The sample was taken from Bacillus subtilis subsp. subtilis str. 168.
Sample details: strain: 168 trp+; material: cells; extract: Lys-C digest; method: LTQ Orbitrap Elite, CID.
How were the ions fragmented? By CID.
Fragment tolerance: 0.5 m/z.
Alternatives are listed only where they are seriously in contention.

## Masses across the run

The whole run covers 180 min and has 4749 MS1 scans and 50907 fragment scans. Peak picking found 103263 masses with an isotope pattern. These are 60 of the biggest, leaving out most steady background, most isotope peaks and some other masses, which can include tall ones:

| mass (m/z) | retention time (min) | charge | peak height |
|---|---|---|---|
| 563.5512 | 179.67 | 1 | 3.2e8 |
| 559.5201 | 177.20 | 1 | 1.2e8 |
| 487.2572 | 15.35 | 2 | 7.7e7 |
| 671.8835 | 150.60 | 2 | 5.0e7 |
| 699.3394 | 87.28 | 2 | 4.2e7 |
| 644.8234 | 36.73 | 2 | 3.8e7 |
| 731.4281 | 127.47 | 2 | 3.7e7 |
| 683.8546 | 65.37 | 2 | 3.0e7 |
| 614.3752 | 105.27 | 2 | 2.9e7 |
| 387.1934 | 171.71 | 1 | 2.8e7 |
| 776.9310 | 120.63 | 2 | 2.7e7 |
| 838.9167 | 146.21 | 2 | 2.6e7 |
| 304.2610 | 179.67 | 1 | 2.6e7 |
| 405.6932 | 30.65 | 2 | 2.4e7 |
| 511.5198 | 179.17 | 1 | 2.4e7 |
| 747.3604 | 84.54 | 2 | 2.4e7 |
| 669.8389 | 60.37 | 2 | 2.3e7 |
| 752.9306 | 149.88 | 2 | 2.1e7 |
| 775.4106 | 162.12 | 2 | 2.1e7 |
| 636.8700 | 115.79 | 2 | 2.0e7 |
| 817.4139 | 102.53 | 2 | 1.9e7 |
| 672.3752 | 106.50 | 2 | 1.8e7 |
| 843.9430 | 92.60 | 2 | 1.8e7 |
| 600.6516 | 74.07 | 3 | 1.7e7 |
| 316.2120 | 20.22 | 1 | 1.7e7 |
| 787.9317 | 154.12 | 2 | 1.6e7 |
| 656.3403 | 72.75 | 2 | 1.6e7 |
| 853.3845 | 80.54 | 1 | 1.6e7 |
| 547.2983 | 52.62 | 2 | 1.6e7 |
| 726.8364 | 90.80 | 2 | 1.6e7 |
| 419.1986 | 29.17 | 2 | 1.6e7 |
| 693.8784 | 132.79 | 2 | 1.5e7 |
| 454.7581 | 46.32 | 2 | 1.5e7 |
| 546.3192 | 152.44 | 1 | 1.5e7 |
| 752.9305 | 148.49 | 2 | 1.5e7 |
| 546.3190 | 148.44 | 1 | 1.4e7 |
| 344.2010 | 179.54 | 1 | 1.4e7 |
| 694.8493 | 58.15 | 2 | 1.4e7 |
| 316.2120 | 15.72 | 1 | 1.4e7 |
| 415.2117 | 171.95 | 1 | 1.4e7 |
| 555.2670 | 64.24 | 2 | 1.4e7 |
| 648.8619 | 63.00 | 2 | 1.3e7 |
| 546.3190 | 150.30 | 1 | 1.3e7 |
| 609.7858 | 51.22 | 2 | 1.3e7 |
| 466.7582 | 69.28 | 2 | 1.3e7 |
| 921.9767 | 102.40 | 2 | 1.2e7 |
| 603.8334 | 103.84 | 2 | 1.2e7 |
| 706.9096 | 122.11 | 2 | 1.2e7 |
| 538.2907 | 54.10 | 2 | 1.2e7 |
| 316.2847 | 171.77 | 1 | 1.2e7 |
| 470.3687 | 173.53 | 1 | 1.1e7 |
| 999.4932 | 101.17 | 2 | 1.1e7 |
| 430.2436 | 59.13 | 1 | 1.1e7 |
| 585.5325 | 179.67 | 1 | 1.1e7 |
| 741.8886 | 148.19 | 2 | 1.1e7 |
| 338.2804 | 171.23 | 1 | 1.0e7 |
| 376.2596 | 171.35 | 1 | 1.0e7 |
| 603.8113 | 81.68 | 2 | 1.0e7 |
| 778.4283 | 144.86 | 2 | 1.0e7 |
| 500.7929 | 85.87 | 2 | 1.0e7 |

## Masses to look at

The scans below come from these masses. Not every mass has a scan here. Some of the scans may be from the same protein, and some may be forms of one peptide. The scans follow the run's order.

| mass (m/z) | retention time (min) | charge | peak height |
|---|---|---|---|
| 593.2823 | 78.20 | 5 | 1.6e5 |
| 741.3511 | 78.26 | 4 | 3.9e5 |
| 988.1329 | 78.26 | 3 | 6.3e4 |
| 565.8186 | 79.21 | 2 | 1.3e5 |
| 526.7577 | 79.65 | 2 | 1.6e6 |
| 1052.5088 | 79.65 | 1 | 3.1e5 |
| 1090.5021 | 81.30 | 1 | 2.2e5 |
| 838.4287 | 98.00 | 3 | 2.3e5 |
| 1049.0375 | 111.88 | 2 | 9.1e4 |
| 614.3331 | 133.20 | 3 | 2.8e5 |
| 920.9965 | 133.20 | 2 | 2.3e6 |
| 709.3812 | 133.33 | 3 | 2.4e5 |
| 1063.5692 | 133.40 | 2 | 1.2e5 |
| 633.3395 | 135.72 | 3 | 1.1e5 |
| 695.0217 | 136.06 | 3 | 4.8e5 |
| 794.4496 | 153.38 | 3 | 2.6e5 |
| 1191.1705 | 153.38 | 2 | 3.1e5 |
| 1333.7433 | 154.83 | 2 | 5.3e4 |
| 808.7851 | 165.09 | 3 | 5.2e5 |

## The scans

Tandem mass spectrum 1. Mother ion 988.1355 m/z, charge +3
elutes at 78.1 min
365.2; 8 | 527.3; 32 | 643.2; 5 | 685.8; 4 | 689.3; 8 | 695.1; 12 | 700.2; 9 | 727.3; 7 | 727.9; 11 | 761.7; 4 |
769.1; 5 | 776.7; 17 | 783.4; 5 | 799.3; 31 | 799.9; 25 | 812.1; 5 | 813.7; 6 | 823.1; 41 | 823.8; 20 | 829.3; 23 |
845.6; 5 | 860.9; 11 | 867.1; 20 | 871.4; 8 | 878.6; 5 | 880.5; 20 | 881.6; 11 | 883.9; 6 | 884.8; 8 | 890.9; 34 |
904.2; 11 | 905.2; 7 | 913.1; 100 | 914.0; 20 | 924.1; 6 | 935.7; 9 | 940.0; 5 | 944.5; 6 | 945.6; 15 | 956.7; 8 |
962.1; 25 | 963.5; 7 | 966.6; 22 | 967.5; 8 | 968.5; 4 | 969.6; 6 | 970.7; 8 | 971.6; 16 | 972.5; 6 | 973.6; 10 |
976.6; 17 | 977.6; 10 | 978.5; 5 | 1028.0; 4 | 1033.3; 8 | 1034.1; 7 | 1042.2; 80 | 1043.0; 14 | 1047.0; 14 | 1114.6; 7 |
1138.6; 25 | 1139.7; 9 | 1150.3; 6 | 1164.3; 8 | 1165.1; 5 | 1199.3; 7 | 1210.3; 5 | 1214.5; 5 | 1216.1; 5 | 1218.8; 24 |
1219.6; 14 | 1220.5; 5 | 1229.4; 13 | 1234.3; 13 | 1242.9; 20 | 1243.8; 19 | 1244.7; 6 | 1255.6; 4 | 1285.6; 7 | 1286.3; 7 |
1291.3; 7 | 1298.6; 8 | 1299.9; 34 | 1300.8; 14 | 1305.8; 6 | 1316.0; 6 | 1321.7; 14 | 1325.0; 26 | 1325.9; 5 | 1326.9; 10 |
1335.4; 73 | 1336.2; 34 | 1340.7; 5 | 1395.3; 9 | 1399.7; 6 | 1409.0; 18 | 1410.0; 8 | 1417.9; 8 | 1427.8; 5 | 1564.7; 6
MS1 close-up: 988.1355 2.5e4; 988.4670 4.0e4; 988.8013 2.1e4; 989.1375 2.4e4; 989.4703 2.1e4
Top hit: GTRPDTNEEIERHSSDEEPFSALAFK
Est. probability: 99%
Other candidates: n/a
Peak identities:
y3 365.2
b5 527.3
b18+++ 695.1
b12++ 700.2
b20+++ 776.7
y7 783.4
b14++ 812.1
b22+++ 829.3
y15++ 860.9
b23+++ 867.1
b8 871.4
y8 880.5
y8 isotope 881.6
b24+++ 890.9
b16-H2O++ 904.2
b16++ 913.1
y24+++ 935.7
b18++ 1042.2
y18++ 1047.0
y10 1138.6
y10 isotope 1139.7
b20++ 1164.3
y21++ 1218.8
b22-H2O++ 1234.3
b22++ or b11 1242.9
b23++ 1299.9
y23++ 1325.0
b24++ 1335.4
y12 1340.7
b25++ 1409.0
y13 1427.8
y14 1564.7

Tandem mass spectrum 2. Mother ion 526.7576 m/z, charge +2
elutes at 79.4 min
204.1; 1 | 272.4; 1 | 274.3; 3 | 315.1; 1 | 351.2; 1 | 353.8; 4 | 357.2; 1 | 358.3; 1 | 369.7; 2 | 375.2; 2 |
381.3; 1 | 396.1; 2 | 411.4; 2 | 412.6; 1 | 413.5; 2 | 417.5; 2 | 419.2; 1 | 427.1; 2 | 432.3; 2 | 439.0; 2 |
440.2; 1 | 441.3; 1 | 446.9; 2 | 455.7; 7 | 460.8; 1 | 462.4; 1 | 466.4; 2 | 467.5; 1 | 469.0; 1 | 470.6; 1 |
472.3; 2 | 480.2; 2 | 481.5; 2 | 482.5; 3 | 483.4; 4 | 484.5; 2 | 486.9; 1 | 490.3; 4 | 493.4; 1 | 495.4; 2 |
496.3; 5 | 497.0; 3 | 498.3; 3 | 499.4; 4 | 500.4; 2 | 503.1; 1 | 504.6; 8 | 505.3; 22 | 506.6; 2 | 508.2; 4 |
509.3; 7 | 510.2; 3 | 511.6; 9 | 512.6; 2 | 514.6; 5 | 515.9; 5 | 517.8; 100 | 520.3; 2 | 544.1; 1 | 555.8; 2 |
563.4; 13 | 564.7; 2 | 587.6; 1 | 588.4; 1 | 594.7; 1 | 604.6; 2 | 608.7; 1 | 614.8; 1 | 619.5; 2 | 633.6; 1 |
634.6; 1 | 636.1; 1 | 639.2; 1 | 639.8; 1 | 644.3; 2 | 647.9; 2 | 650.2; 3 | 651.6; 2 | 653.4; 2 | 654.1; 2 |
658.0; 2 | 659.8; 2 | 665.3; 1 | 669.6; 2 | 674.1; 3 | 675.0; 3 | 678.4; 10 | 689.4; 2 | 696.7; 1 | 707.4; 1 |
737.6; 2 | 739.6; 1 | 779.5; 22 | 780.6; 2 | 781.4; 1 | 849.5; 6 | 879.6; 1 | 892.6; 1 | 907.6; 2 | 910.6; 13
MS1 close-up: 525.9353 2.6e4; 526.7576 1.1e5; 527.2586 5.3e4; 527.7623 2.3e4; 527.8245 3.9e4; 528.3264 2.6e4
Top hit: [Carbamyl]-VMTDPYVGK
Est. probability: 90%
Other candidates: n/a
Peak identities:
b2 274.3
b3 375.2
b4-H2O 472.3
b4 490.3
parent-H2O++ 517.8
y5 563.4
y6 678.4
y7 779.5
y7 isotope 780.6
b7 849.5
y8 910.6

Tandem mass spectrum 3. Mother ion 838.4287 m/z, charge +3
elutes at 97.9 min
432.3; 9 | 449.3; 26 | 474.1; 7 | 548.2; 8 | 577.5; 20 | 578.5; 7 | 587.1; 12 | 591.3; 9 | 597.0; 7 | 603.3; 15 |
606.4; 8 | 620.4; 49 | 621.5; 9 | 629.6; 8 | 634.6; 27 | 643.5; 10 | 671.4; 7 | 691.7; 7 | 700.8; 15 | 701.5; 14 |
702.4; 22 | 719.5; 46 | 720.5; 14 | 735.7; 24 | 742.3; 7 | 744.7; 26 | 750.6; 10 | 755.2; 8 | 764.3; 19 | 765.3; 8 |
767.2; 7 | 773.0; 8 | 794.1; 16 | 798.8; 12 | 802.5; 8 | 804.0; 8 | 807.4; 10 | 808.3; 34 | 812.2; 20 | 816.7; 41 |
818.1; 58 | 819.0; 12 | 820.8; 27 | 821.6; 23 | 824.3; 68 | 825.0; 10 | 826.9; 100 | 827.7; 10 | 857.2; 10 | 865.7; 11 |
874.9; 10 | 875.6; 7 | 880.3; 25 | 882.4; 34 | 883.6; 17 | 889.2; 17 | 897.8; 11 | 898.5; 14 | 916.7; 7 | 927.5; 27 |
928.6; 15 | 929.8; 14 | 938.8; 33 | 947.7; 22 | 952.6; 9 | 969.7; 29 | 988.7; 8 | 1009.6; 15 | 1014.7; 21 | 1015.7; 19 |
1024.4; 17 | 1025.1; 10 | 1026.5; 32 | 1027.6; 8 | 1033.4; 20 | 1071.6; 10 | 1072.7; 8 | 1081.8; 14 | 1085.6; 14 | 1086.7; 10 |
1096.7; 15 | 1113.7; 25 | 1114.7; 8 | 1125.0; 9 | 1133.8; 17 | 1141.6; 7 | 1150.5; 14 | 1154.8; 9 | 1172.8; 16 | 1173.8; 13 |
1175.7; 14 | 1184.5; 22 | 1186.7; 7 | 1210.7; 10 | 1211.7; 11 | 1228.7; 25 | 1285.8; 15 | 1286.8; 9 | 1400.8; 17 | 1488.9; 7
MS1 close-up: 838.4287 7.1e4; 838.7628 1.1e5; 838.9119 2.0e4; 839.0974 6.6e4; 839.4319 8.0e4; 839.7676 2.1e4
Top hit: LTFFRVYSGTLDSGSYVK[Carbamyl]NSTK
Est. probability: 90%
Other candidates: n/a
Peak identities:
y4-NH3 432.3
y4 449.3
b10++ 587.1
y5-NH3 603.3
y5 620.4
y5 isotope 621.5
b11++ 643.5
y12++ 671.4
y6 719.5
y6 isotope 720.5
b13++ 744.7
y14++ 750.6
y20+++ 767.2
b14++ 773.0
y15++ 794.1
b15++ 816.7
y16++ 875.6
y7 882.4
b7 927.5
b7 isotope 928.6
b17-H2O++ 938.8
b17++ 947.7
y8-NH3 952.6
y8 969.7
y9-NH3 1009.6
b8 1014.7
y9 1026.5
y9 isotope 1027.6
b18++ 1033.4
b9 1071.6
b9 isotope 1072.7
y10 1113.7
y10 isotope 1114.7
b20++ 1133.8
y20++ 1150.5
b10-H2O 1154.8
b10 1172.8
b10 isotope 1173.8
b21++ 1184.5
y11 1228.7
b11 1285.8
b11 isotope 1286.8
b12 1400.8

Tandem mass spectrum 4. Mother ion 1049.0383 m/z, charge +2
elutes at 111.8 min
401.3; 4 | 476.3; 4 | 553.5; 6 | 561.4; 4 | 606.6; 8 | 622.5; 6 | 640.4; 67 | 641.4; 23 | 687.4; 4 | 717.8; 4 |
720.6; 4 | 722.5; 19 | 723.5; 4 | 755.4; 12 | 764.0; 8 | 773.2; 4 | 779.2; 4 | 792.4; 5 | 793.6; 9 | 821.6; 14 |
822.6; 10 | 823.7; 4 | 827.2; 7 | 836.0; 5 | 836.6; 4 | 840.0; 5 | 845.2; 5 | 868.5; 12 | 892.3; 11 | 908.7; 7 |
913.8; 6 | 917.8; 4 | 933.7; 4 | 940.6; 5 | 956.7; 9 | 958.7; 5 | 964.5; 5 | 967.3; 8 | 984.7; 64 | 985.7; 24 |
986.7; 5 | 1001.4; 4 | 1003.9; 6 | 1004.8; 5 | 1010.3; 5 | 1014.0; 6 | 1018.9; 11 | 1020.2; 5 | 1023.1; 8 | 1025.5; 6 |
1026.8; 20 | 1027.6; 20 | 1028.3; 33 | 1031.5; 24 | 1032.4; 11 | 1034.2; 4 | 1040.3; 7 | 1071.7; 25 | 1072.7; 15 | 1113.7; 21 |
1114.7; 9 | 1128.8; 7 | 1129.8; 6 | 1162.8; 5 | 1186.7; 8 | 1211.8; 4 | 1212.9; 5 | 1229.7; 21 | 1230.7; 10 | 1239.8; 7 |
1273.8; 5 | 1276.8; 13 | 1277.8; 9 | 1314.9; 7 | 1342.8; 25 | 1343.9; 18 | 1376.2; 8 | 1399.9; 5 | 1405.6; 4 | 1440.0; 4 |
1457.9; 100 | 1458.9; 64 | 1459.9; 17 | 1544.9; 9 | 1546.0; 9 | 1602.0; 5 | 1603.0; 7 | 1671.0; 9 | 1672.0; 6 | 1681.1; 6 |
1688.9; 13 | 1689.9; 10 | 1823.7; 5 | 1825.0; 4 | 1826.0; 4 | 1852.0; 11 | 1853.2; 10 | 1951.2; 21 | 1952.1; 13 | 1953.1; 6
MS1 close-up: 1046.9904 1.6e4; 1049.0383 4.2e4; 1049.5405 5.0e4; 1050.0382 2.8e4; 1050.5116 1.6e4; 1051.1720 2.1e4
Top hit: [Carbamidomethyl]-LTFFRVYSGTLDSGSYVK
Est. probability: 85%
Other candidates: none of these, probability 15%
Peak identities:
b3-H2O 401.3
y5 553.5
y6-H2O 622.5
y6 640.4
y6 isotope 641.4
b5 722.5
b5 isotope 723.5
y7 755.4
a6 793.6
b6 821.6
y15++ 840.0
y8 868.5
a7 956.7
b7 984.7
b7 isotope 985.7
y10 1026.8
b8 1071.7
b8 isotope 1072.7
y11 1113.7
y11 isotope 1114.7
b9 1128.8
b9 isotope 1129.8
b10-H2O 1211.8
b10-NH3 1212.9
b10 1229.7
b10 isotope 1230.7
y12 1276.8
y12 isotope 1277.8
a11 1314.9
b11 1342.8
b11 isotope 1343.9
b12-H2O 1440.0
b12 1457.9
b12 isotope 1458.9
b13 1544.9
b13 isotope 1546.0
b14 1602.0
b15-H2O 1671.0
b15 1688.9
b15 isotope 1689.9
b16 1852.0
b16 isotope 1853.2
b17 1951.2
b17 isotope 1952.1

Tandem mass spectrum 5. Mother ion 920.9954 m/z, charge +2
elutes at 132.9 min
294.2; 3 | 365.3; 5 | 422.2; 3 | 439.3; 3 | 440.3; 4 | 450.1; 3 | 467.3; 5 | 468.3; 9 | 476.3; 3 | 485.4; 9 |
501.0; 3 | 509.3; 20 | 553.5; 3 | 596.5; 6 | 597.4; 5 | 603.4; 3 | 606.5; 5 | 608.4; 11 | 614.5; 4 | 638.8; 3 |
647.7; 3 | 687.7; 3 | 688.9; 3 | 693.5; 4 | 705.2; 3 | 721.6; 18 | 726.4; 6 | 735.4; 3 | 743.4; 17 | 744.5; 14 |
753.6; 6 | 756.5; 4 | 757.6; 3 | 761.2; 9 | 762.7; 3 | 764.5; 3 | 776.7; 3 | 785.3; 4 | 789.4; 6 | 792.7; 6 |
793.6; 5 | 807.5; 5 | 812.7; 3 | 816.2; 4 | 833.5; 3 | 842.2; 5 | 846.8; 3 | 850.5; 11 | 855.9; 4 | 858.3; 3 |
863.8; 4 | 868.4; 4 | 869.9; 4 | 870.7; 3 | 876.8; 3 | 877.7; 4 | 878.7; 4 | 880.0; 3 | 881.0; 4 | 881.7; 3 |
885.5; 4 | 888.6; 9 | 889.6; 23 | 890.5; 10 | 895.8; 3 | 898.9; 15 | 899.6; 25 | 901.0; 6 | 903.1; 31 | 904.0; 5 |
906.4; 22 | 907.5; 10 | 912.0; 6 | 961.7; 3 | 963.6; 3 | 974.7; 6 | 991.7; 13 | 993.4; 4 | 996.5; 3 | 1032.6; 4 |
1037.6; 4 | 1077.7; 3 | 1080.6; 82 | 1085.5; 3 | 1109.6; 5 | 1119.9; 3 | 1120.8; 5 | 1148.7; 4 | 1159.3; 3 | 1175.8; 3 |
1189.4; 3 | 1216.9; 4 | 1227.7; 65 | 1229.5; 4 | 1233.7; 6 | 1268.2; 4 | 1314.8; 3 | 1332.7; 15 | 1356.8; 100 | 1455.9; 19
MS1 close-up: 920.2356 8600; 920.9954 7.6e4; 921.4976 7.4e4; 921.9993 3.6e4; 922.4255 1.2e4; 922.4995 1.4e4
Top hit: GTLNVEFYPVLVGSAFK
Est. probability: 99%
Other candidates: n/a
Peak identities:
y2 294.2
y3 365.3
b5-H2O 467.3
b5-NH3 468.3
b5 485.4
y5 509.3
y6 608.4
y7 721.6
b7-H2O 743.4
b7 761.2
y9-H2O 899.6
b8-H2O 906.4
y10 1080.6
y11 1227.7
b11 1233.7
b12-H2O 1314.8
b12 1332.7
y12 1356.8
y13 1455.9

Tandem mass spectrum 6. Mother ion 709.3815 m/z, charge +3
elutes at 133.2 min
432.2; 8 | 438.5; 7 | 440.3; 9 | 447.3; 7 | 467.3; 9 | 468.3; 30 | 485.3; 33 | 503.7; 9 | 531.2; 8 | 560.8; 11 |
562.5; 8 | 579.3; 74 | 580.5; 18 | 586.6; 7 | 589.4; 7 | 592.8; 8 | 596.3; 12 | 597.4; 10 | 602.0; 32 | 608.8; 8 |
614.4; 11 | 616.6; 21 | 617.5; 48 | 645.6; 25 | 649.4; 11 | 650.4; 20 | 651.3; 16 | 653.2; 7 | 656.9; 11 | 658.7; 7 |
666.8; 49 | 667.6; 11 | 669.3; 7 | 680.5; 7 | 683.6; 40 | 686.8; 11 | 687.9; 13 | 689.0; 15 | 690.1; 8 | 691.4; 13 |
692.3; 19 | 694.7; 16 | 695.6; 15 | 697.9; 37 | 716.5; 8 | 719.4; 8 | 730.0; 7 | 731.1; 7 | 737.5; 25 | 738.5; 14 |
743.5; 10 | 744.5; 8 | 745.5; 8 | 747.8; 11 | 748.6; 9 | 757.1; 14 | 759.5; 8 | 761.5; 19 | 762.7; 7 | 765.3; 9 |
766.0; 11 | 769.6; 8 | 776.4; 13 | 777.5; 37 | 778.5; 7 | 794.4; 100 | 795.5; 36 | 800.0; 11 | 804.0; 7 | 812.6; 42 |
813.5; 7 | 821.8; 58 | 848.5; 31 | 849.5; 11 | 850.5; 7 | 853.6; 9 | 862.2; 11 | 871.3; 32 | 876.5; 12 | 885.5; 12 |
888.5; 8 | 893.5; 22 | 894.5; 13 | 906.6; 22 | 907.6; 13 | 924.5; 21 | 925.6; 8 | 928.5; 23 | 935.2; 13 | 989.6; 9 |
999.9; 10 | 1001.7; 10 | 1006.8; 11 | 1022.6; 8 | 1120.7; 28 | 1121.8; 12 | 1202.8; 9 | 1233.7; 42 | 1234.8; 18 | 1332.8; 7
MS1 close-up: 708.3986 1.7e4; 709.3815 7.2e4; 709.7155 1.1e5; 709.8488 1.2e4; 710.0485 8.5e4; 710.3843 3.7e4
Against scan 5, the neutral mass is about 285.15 Da heavier. Recurring here: that scan's b5, b7, b11 and b12. Moved by the same mass: scan 5's y2 to 579.3 (y4 here), y3 to 650.4 (y5 here), y5 to 794.4 (y7 here), y6 to 893.5 (y8 here).
Top hit: GTLNVEFYPVLVGSAFK[Carbamyl]NK
Est. probability: 90%
Other candidates: n/a
Peak identities:
y3 432.2
y8++ 447.3
b5-H2O 467.3
b5 485.3
b10++ 560.8
y4 579.3
y11++ 602.0
b6 614.4
b11++ 617.5
y5 650.4
b12++ 666.8
y12++ 683.6
b14-H2O++ 730.0
y6 737.5
y6 isotope 738.5
y13++ 757.1
b7 761.5
b7 isotope 762.7
y7-H2O 776.4
y7 794.4
y7 isotope 795.5
y14++ 821.8
y15++ 871.3
y8-NH3 876.5
y8 893.5
y8 isotope 894.5
b8 924.5
b8 isotope 925.6
b10 1120.7
b10 isotope 1121.8
b11 1233.7
b11 isotope 1234.8
b12 1332.8

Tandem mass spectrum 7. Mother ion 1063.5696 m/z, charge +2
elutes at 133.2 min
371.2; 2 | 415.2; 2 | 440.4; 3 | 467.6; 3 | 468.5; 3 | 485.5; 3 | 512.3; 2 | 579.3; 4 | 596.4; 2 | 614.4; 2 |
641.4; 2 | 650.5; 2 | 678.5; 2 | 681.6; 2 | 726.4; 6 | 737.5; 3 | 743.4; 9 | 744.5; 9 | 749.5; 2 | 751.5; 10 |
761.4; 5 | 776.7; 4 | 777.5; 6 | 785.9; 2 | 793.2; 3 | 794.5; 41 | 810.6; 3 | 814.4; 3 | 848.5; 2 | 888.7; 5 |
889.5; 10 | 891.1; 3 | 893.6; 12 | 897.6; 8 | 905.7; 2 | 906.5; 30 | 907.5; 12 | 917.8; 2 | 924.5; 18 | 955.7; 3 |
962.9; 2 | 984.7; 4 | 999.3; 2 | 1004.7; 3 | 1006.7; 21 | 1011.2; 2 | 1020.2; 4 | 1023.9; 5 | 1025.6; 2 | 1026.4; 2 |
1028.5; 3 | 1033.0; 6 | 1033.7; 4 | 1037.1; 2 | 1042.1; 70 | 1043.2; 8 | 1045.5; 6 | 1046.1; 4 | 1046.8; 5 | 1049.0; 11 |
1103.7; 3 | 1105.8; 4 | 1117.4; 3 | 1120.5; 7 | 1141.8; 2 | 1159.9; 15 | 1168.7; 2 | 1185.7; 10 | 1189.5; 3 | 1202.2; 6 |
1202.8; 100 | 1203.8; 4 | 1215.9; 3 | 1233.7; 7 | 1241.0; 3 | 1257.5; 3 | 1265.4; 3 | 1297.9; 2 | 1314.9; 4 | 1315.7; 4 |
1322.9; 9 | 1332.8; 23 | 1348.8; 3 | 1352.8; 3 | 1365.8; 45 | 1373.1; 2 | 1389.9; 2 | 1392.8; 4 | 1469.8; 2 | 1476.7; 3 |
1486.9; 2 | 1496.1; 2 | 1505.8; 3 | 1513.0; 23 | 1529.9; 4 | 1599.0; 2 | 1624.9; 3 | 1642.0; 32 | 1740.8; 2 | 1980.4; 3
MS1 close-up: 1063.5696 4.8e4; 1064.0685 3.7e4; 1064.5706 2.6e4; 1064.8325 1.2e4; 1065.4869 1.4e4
Same neutral mass as scan 6, in a different charge state and at about the same time. The peaks in common include that scan's b7, b8, b11, b12, y5, y6, y7 and y8.
Top hit: GTLNVEFYPVLVGSAFK[Carbamyl]NK
Est. probability: 90%
Other candidates: n/a
Peak identities:
b5 485.5
b6-H2O 596.4
b6 614.4
y5 650.5
y6 737.5
b7-H2O 743.4
b7 761.4
y7-NH3 777.5
y7 794.5
y8 893.6
b8-H2O 906.5
b8 924.5
y17++ 984.7
b9-NH3 1004.7
y9 1006.7
b10-NH3 1103.7
y10 1105.8
y11-NH3 1185.7
y11 1202.8
y11 isotope 1203.8
b11 1233.7
b12-H2O 1314.9
b12 1332.8
y12-NH3 1348.8
y12 1365.8
b13 1389.9
y13 1513.0
b15-H2O 1529.9
y14-NH3 1624.9
y14 1642.0

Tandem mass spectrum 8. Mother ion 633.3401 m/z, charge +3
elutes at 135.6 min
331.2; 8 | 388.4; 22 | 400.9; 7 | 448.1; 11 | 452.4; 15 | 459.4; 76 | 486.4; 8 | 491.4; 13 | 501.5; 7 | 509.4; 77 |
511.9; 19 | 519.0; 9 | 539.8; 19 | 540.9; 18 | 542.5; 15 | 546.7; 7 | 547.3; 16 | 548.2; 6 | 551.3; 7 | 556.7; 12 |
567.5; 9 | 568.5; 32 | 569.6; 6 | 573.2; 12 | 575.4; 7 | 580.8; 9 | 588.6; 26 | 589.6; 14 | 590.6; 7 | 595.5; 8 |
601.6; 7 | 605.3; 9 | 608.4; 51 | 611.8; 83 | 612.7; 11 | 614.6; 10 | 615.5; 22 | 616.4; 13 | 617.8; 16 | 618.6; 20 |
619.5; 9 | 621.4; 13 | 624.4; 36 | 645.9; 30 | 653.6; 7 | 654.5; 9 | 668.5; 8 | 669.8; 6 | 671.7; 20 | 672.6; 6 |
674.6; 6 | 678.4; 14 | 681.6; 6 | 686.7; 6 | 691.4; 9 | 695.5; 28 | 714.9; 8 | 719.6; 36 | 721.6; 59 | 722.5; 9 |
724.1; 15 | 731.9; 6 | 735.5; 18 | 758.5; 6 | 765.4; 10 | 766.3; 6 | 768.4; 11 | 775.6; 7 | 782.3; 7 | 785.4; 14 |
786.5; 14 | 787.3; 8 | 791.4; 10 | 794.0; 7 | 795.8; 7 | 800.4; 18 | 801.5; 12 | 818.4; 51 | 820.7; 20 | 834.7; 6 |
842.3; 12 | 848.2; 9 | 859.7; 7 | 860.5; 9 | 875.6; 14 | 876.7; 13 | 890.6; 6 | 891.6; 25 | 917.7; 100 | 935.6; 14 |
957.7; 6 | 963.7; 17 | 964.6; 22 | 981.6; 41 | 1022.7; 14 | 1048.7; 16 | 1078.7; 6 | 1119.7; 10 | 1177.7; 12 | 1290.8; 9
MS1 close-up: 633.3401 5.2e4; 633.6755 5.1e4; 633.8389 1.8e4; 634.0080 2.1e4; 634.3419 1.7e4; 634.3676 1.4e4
Relative to scan 5, this peptide measures about 57.02 Da heavier. Shared peaks include that scan's y5, y6 and y7. Moved by the same mass: scan 5's b5 to 542.5, b7 to 818.4, b11 to 1290.8.
Top hit: [Carbamidomethyl]-GTLNVEFYPVLVGSAFK
Est. probability: 55%
Other candidates: none of these, probability 45%
Peak identities:
y4 452.4
y9++ 459.4
b8++ or y5-H2O 491.4
y5 509.4
b9++ 539.8
b5 542.5
y6 608.4
y11++ 614.6
b11++ 645.9
b12++ 695.5
y13-H2O++ 719.6
y7 721.6
y7 isotope 722.5
b13++ 724.1
b14-H2O++ 758.5
b15-H2O++ 794.0
b7 818.4
y8 820.7
y15++ 842.3
y9 917.7
b8 981.6
b9 1078.7
b10 1177.7
b11 1290.8

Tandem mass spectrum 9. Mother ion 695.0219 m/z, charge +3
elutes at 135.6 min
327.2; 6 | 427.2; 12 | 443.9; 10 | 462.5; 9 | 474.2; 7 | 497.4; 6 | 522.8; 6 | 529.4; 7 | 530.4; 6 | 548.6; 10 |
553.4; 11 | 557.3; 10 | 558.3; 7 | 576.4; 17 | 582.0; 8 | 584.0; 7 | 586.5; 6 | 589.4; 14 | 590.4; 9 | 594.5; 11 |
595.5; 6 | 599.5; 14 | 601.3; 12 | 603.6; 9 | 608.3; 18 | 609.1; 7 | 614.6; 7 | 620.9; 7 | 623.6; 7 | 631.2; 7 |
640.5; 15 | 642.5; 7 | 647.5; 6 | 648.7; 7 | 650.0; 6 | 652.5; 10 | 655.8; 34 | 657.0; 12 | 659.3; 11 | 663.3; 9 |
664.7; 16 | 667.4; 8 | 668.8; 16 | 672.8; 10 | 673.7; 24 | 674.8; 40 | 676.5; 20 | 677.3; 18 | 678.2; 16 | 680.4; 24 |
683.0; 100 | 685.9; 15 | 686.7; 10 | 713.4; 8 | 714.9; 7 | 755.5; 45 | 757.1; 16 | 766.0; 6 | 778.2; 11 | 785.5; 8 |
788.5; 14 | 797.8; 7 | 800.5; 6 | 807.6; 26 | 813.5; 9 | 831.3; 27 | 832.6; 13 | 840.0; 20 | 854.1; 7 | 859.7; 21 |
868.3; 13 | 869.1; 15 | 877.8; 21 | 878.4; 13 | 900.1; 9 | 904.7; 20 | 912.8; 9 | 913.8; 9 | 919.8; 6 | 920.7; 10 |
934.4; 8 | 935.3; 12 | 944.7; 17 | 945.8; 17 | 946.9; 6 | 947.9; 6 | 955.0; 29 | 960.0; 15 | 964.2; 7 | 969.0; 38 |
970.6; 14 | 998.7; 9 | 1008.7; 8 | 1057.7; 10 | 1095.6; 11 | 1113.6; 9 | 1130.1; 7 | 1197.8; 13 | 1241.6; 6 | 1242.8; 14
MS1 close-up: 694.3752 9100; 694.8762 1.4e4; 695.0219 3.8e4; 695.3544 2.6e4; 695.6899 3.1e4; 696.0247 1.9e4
Against scan 4, this peptide measures about 14.02 Da lighter. The peaks in common include that scan's y5, y6, y7, y11 and y15++. Moved by the same mass: that scan's b6 to 807.6, b7 to 970.6, b8 to 1057.7.
Top hit: [Carbamyl]-LTFFRVYSGTLDSGSYVK
Est. probability: 70%
Other candidates: none of these, probability 30%
Peak identities:
b8++ 529.4
y5 553.4
y11++ 557.3
b10++ 608.3
y6 640.5
b11-H2O++ 655.8
y7 755.5
b13++ 766.0
b6 807.6
y15++ 840.0
y16++ 913.8
b16++ 919.8
y17++ 964.2
b17++ 969.0
b7 970.6
b8 1057.7
y11 1113.6

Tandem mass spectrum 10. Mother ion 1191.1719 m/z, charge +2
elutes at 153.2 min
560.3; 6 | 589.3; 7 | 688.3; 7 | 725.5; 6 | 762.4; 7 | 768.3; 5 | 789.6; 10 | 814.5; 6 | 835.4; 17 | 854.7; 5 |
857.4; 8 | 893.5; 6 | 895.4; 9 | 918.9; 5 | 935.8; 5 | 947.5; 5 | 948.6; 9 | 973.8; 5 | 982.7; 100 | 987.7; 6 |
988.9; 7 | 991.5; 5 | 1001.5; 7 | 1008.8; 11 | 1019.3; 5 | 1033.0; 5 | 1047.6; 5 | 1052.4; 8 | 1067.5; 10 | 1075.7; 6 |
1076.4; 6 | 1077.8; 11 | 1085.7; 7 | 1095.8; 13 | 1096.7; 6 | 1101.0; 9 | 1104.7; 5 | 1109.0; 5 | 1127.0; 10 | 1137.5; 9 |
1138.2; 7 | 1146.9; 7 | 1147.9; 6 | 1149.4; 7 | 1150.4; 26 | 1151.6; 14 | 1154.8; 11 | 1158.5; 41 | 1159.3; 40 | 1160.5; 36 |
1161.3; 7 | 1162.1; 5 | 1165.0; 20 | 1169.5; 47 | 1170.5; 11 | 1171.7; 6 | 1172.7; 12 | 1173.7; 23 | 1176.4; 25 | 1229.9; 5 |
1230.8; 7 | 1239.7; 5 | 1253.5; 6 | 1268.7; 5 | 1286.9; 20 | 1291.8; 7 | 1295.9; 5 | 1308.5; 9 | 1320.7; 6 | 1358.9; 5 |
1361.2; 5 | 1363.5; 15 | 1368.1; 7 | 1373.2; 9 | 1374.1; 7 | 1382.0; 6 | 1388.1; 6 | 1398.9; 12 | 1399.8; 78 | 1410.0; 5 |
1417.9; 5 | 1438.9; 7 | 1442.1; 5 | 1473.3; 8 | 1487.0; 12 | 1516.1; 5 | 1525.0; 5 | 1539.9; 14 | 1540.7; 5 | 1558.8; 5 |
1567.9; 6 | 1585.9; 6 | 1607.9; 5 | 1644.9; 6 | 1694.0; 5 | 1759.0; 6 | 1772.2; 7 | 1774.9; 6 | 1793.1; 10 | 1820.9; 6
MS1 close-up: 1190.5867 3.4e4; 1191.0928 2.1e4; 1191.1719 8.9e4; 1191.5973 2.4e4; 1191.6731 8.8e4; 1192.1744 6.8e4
Top hit: GVQLVLDAVLDYLPAPTDVAAIK
Est. probability: 90%
Other candidates: n/a
Peak identities:
b7 725.5
y8 814.5
y10 982.7
b10 1008.8
y11-H2O 1077.8
y11 1095.8
y11 isotope 1096.7
b12 1286.9
b13-H2O 1382.0
b13 1399.8
y14 1487.0
y17 1772.2

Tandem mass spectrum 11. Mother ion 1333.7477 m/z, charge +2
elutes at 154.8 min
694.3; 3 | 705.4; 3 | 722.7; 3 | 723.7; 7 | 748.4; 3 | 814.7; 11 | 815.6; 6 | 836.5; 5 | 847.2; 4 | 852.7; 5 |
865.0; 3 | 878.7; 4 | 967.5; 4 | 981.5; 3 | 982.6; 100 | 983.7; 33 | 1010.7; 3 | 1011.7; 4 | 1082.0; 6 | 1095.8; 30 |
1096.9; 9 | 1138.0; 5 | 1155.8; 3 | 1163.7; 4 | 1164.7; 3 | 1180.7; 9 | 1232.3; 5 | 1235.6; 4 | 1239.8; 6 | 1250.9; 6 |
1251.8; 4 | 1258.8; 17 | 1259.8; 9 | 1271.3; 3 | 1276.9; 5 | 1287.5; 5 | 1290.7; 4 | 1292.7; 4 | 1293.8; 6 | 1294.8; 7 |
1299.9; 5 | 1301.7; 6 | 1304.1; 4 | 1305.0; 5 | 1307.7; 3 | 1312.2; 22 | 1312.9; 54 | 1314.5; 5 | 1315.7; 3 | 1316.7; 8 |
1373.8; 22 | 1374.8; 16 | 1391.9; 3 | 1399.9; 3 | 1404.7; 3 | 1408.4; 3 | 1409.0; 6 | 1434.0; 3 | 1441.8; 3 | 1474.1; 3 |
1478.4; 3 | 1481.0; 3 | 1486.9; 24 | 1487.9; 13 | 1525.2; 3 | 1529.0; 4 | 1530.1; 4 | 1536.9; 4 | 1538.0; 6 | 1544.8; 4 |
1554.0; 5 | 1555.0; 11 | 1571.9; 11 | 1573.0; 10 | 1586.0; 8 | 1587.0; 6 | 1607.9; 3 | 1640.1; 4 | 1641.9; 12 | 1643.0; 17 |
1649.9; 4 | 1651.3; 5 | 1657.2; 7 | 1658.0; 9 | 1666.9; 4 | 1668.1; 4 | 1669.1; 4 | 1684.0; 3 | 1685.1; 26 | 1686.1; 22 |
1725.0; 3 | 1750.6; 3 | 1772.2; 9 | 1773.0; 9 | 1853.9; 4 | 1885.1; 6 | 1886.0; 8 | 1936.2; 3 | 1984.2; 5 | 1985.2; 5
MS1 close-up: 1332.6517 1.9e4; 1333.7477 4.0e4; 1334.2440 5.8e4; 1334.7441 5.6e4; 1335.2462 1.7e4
Top hit: [Carbamyl]-NKGVQLVLDAVLDYLPAPTDVAAIK
Est. probability: 30%
Other candidates: none of these, probability 70%
Peak identities:
y8 814.7
y8 isotope 815.6
y10 982.6
y10 isotope 983.7
b9 1010.7
y11 1095.8
y11 isotope 1096.9
b11-NH3 1163.7
b11-NH3 isotope 1164.7
b11 1180.7
y12 1258.8
y12 isotope 1259.8
b12 1293.8
y13 1373.8
y13 isotope 1374.8
b13-NH3 1391.9
b13 1409.0
y14 1486.9
y14 isotope 1487.9
b14-NH3 1555.0
b14 1571.9
b14 isotope 1573.0
y15 1586.0
y15 isotope 1587.0
b15-H2O 1666.9
b15 1685.1
b15 isotope 1686.1
y18 1885.1
y18 isotope 1886.0
y19 1984.2
y19 isotope 1985.2

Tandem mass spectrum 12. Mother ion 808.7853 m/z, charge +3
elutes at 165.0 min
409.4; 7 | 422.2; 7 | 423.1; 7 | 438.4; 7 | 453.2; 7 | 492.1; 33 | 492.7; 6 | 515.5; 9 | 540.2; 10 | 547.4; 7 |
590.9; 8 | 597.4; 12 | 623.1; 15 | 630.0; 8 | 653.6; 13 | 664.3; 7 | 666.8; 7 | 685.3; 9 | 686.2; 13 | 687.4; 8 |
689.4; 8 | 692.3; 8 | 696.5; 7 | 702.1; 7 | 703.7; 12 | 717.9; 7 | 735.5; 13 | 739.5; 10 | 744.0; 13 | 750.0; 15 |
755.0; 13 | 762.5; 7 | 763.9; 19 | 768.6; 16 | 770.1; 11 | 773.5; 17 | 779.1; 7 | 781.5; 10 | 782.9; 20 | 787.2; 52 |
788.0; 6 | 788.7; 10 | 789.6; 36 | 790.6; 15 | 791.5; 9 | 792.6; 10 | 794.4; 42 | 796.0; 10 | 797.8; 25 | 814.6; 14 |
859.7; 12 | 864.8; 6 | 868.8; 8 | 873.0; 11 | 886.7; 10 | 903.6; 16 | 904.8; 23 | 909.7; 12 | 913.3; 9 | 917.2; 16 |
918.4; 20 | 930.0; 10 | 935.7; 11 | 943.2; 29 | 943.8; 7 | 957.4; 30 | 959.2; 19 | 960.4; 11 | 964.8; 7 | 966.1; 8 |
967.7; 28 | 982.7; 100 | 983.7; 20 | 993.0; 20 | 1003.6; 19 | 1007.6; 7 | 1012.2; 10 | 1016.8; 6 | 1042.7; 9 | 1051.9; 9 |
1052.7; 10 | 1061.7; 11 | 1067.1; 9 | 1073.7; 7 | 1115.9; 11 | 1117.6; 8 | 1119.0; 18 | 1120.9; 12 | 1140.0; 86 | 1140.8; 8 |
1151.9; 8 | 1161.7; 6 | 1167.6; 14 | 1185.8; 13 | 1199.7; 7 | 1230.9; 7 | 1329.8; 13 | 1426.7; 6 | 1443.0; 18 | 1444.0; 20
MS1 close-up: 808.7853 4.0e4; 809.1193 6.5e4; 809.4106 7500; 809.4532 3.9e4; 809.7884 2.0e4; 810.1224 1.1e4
Relative to scan 10, this peptide measures about 43.00 Da heavier. Shared peaks include scan 10's y8 and y10. Moved by the same mass: scan 10's b7 to 768.6, b10 to 1051.9, b12 to 1329.8, b13 to 1443.0.
Top hit: [Carbamyl]-GVQLVLDAVLDYLPAPTDVAAIK
Est. probability: 80%
Other candidates: none of these, probability 20%
Peak identities:
y10++ 492.1
y12++ 630.0
b6 653.6
y14++ 744.0
b7 768.6
y8 814.6
y17++ 886.7
y18++ 943.2
y10-H2O 964.8
y10 982.7
y10 isotope 983.7
y19++ 993.0
b19++ 1012.2
b10 1051.9
b22++ 1140.0
b12 1329.8
b13 1443.0
b13 isotope 1444.0

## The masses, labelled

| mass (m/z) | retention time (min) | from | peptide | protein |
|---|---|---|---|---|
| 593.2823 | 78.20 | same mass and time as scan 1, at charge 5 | GTRPDTNEEIERHSSDEEPFSALAFK | fusA |
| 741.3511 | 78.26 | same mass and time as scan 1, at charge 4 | GTRPDTNEEIERHSSDEEPFSALAFK | fusA |
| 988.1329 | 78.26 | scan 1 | GTRPDTNEEIERHSSDEEPFSALAFK | fusA |
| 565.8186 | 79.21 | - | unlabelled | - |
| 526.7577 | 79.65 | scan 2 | [Carbamyl]-VMTDPYVGK | fusA |
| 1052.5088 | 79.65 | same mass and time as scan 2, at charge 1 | [Carbamyl]-VMTDPYVGK | fusA |
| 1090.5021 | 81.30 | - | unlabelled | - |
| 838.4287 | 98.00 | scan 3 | LTFFRVYSGTLDSGSYVK[Carbamyl]NSTK | fusA |
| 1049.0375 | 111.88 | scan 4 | [Carbamidomethyl]-LTFFRVYSGTLDSGSYVK | fusA |
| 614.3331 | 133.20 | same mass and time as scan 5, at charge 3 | GTLNVEFYPVLVGSAFK | fusA |
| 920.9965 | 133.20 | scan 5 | GTLNVEFYPVLVGSAFK | fusA |
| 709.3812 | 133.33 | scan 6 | GTLNVEFYPVLVGSAFK[Carbamyl]NK | fusA |
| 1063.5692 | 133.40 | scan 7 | GTLNVEFYPVLVGSAFK[Carbamyl]NK | fusA |
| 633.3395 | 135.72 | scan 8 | [Carbamidomethyl]-GTLNVEFYPVLVGSAFK (uncertain) | fusA, if the peptide is right |
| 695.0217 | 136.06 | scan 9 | [Carbamyl]-LTFFRVYSGTLDSGSYVK (uncertain) | fusA, if the peptide is right |
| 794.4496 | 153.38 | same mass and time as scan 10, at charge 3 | GVQLVLDAVLDYLPAPTDVAAIK | fusA |
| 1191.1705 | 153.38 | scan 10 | GVQLVLDAVLDYLPAPTDVAAIK | fusA |
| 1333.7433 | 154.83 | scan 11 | [Carbamyl]-NKGVQLVLDAVLDYLPAPTDVAAIK (only a guess) | fusA, if the peptide is right |
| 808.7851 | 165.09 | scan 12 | [Carbamyl]-GVQLVLDAVLDYLPAPTDVAAIK (uncertain) | fusA, if the peptide is right |

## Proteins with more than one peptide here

- Scans 1, 2, 3, 4, 5, 6, 7 and 10: 7 peptides of Elongation factor G (fusA, P80868). These scans cover residues 247-345 of its 692 residues. Scans 8, 9, 11 and 12 may belong here too.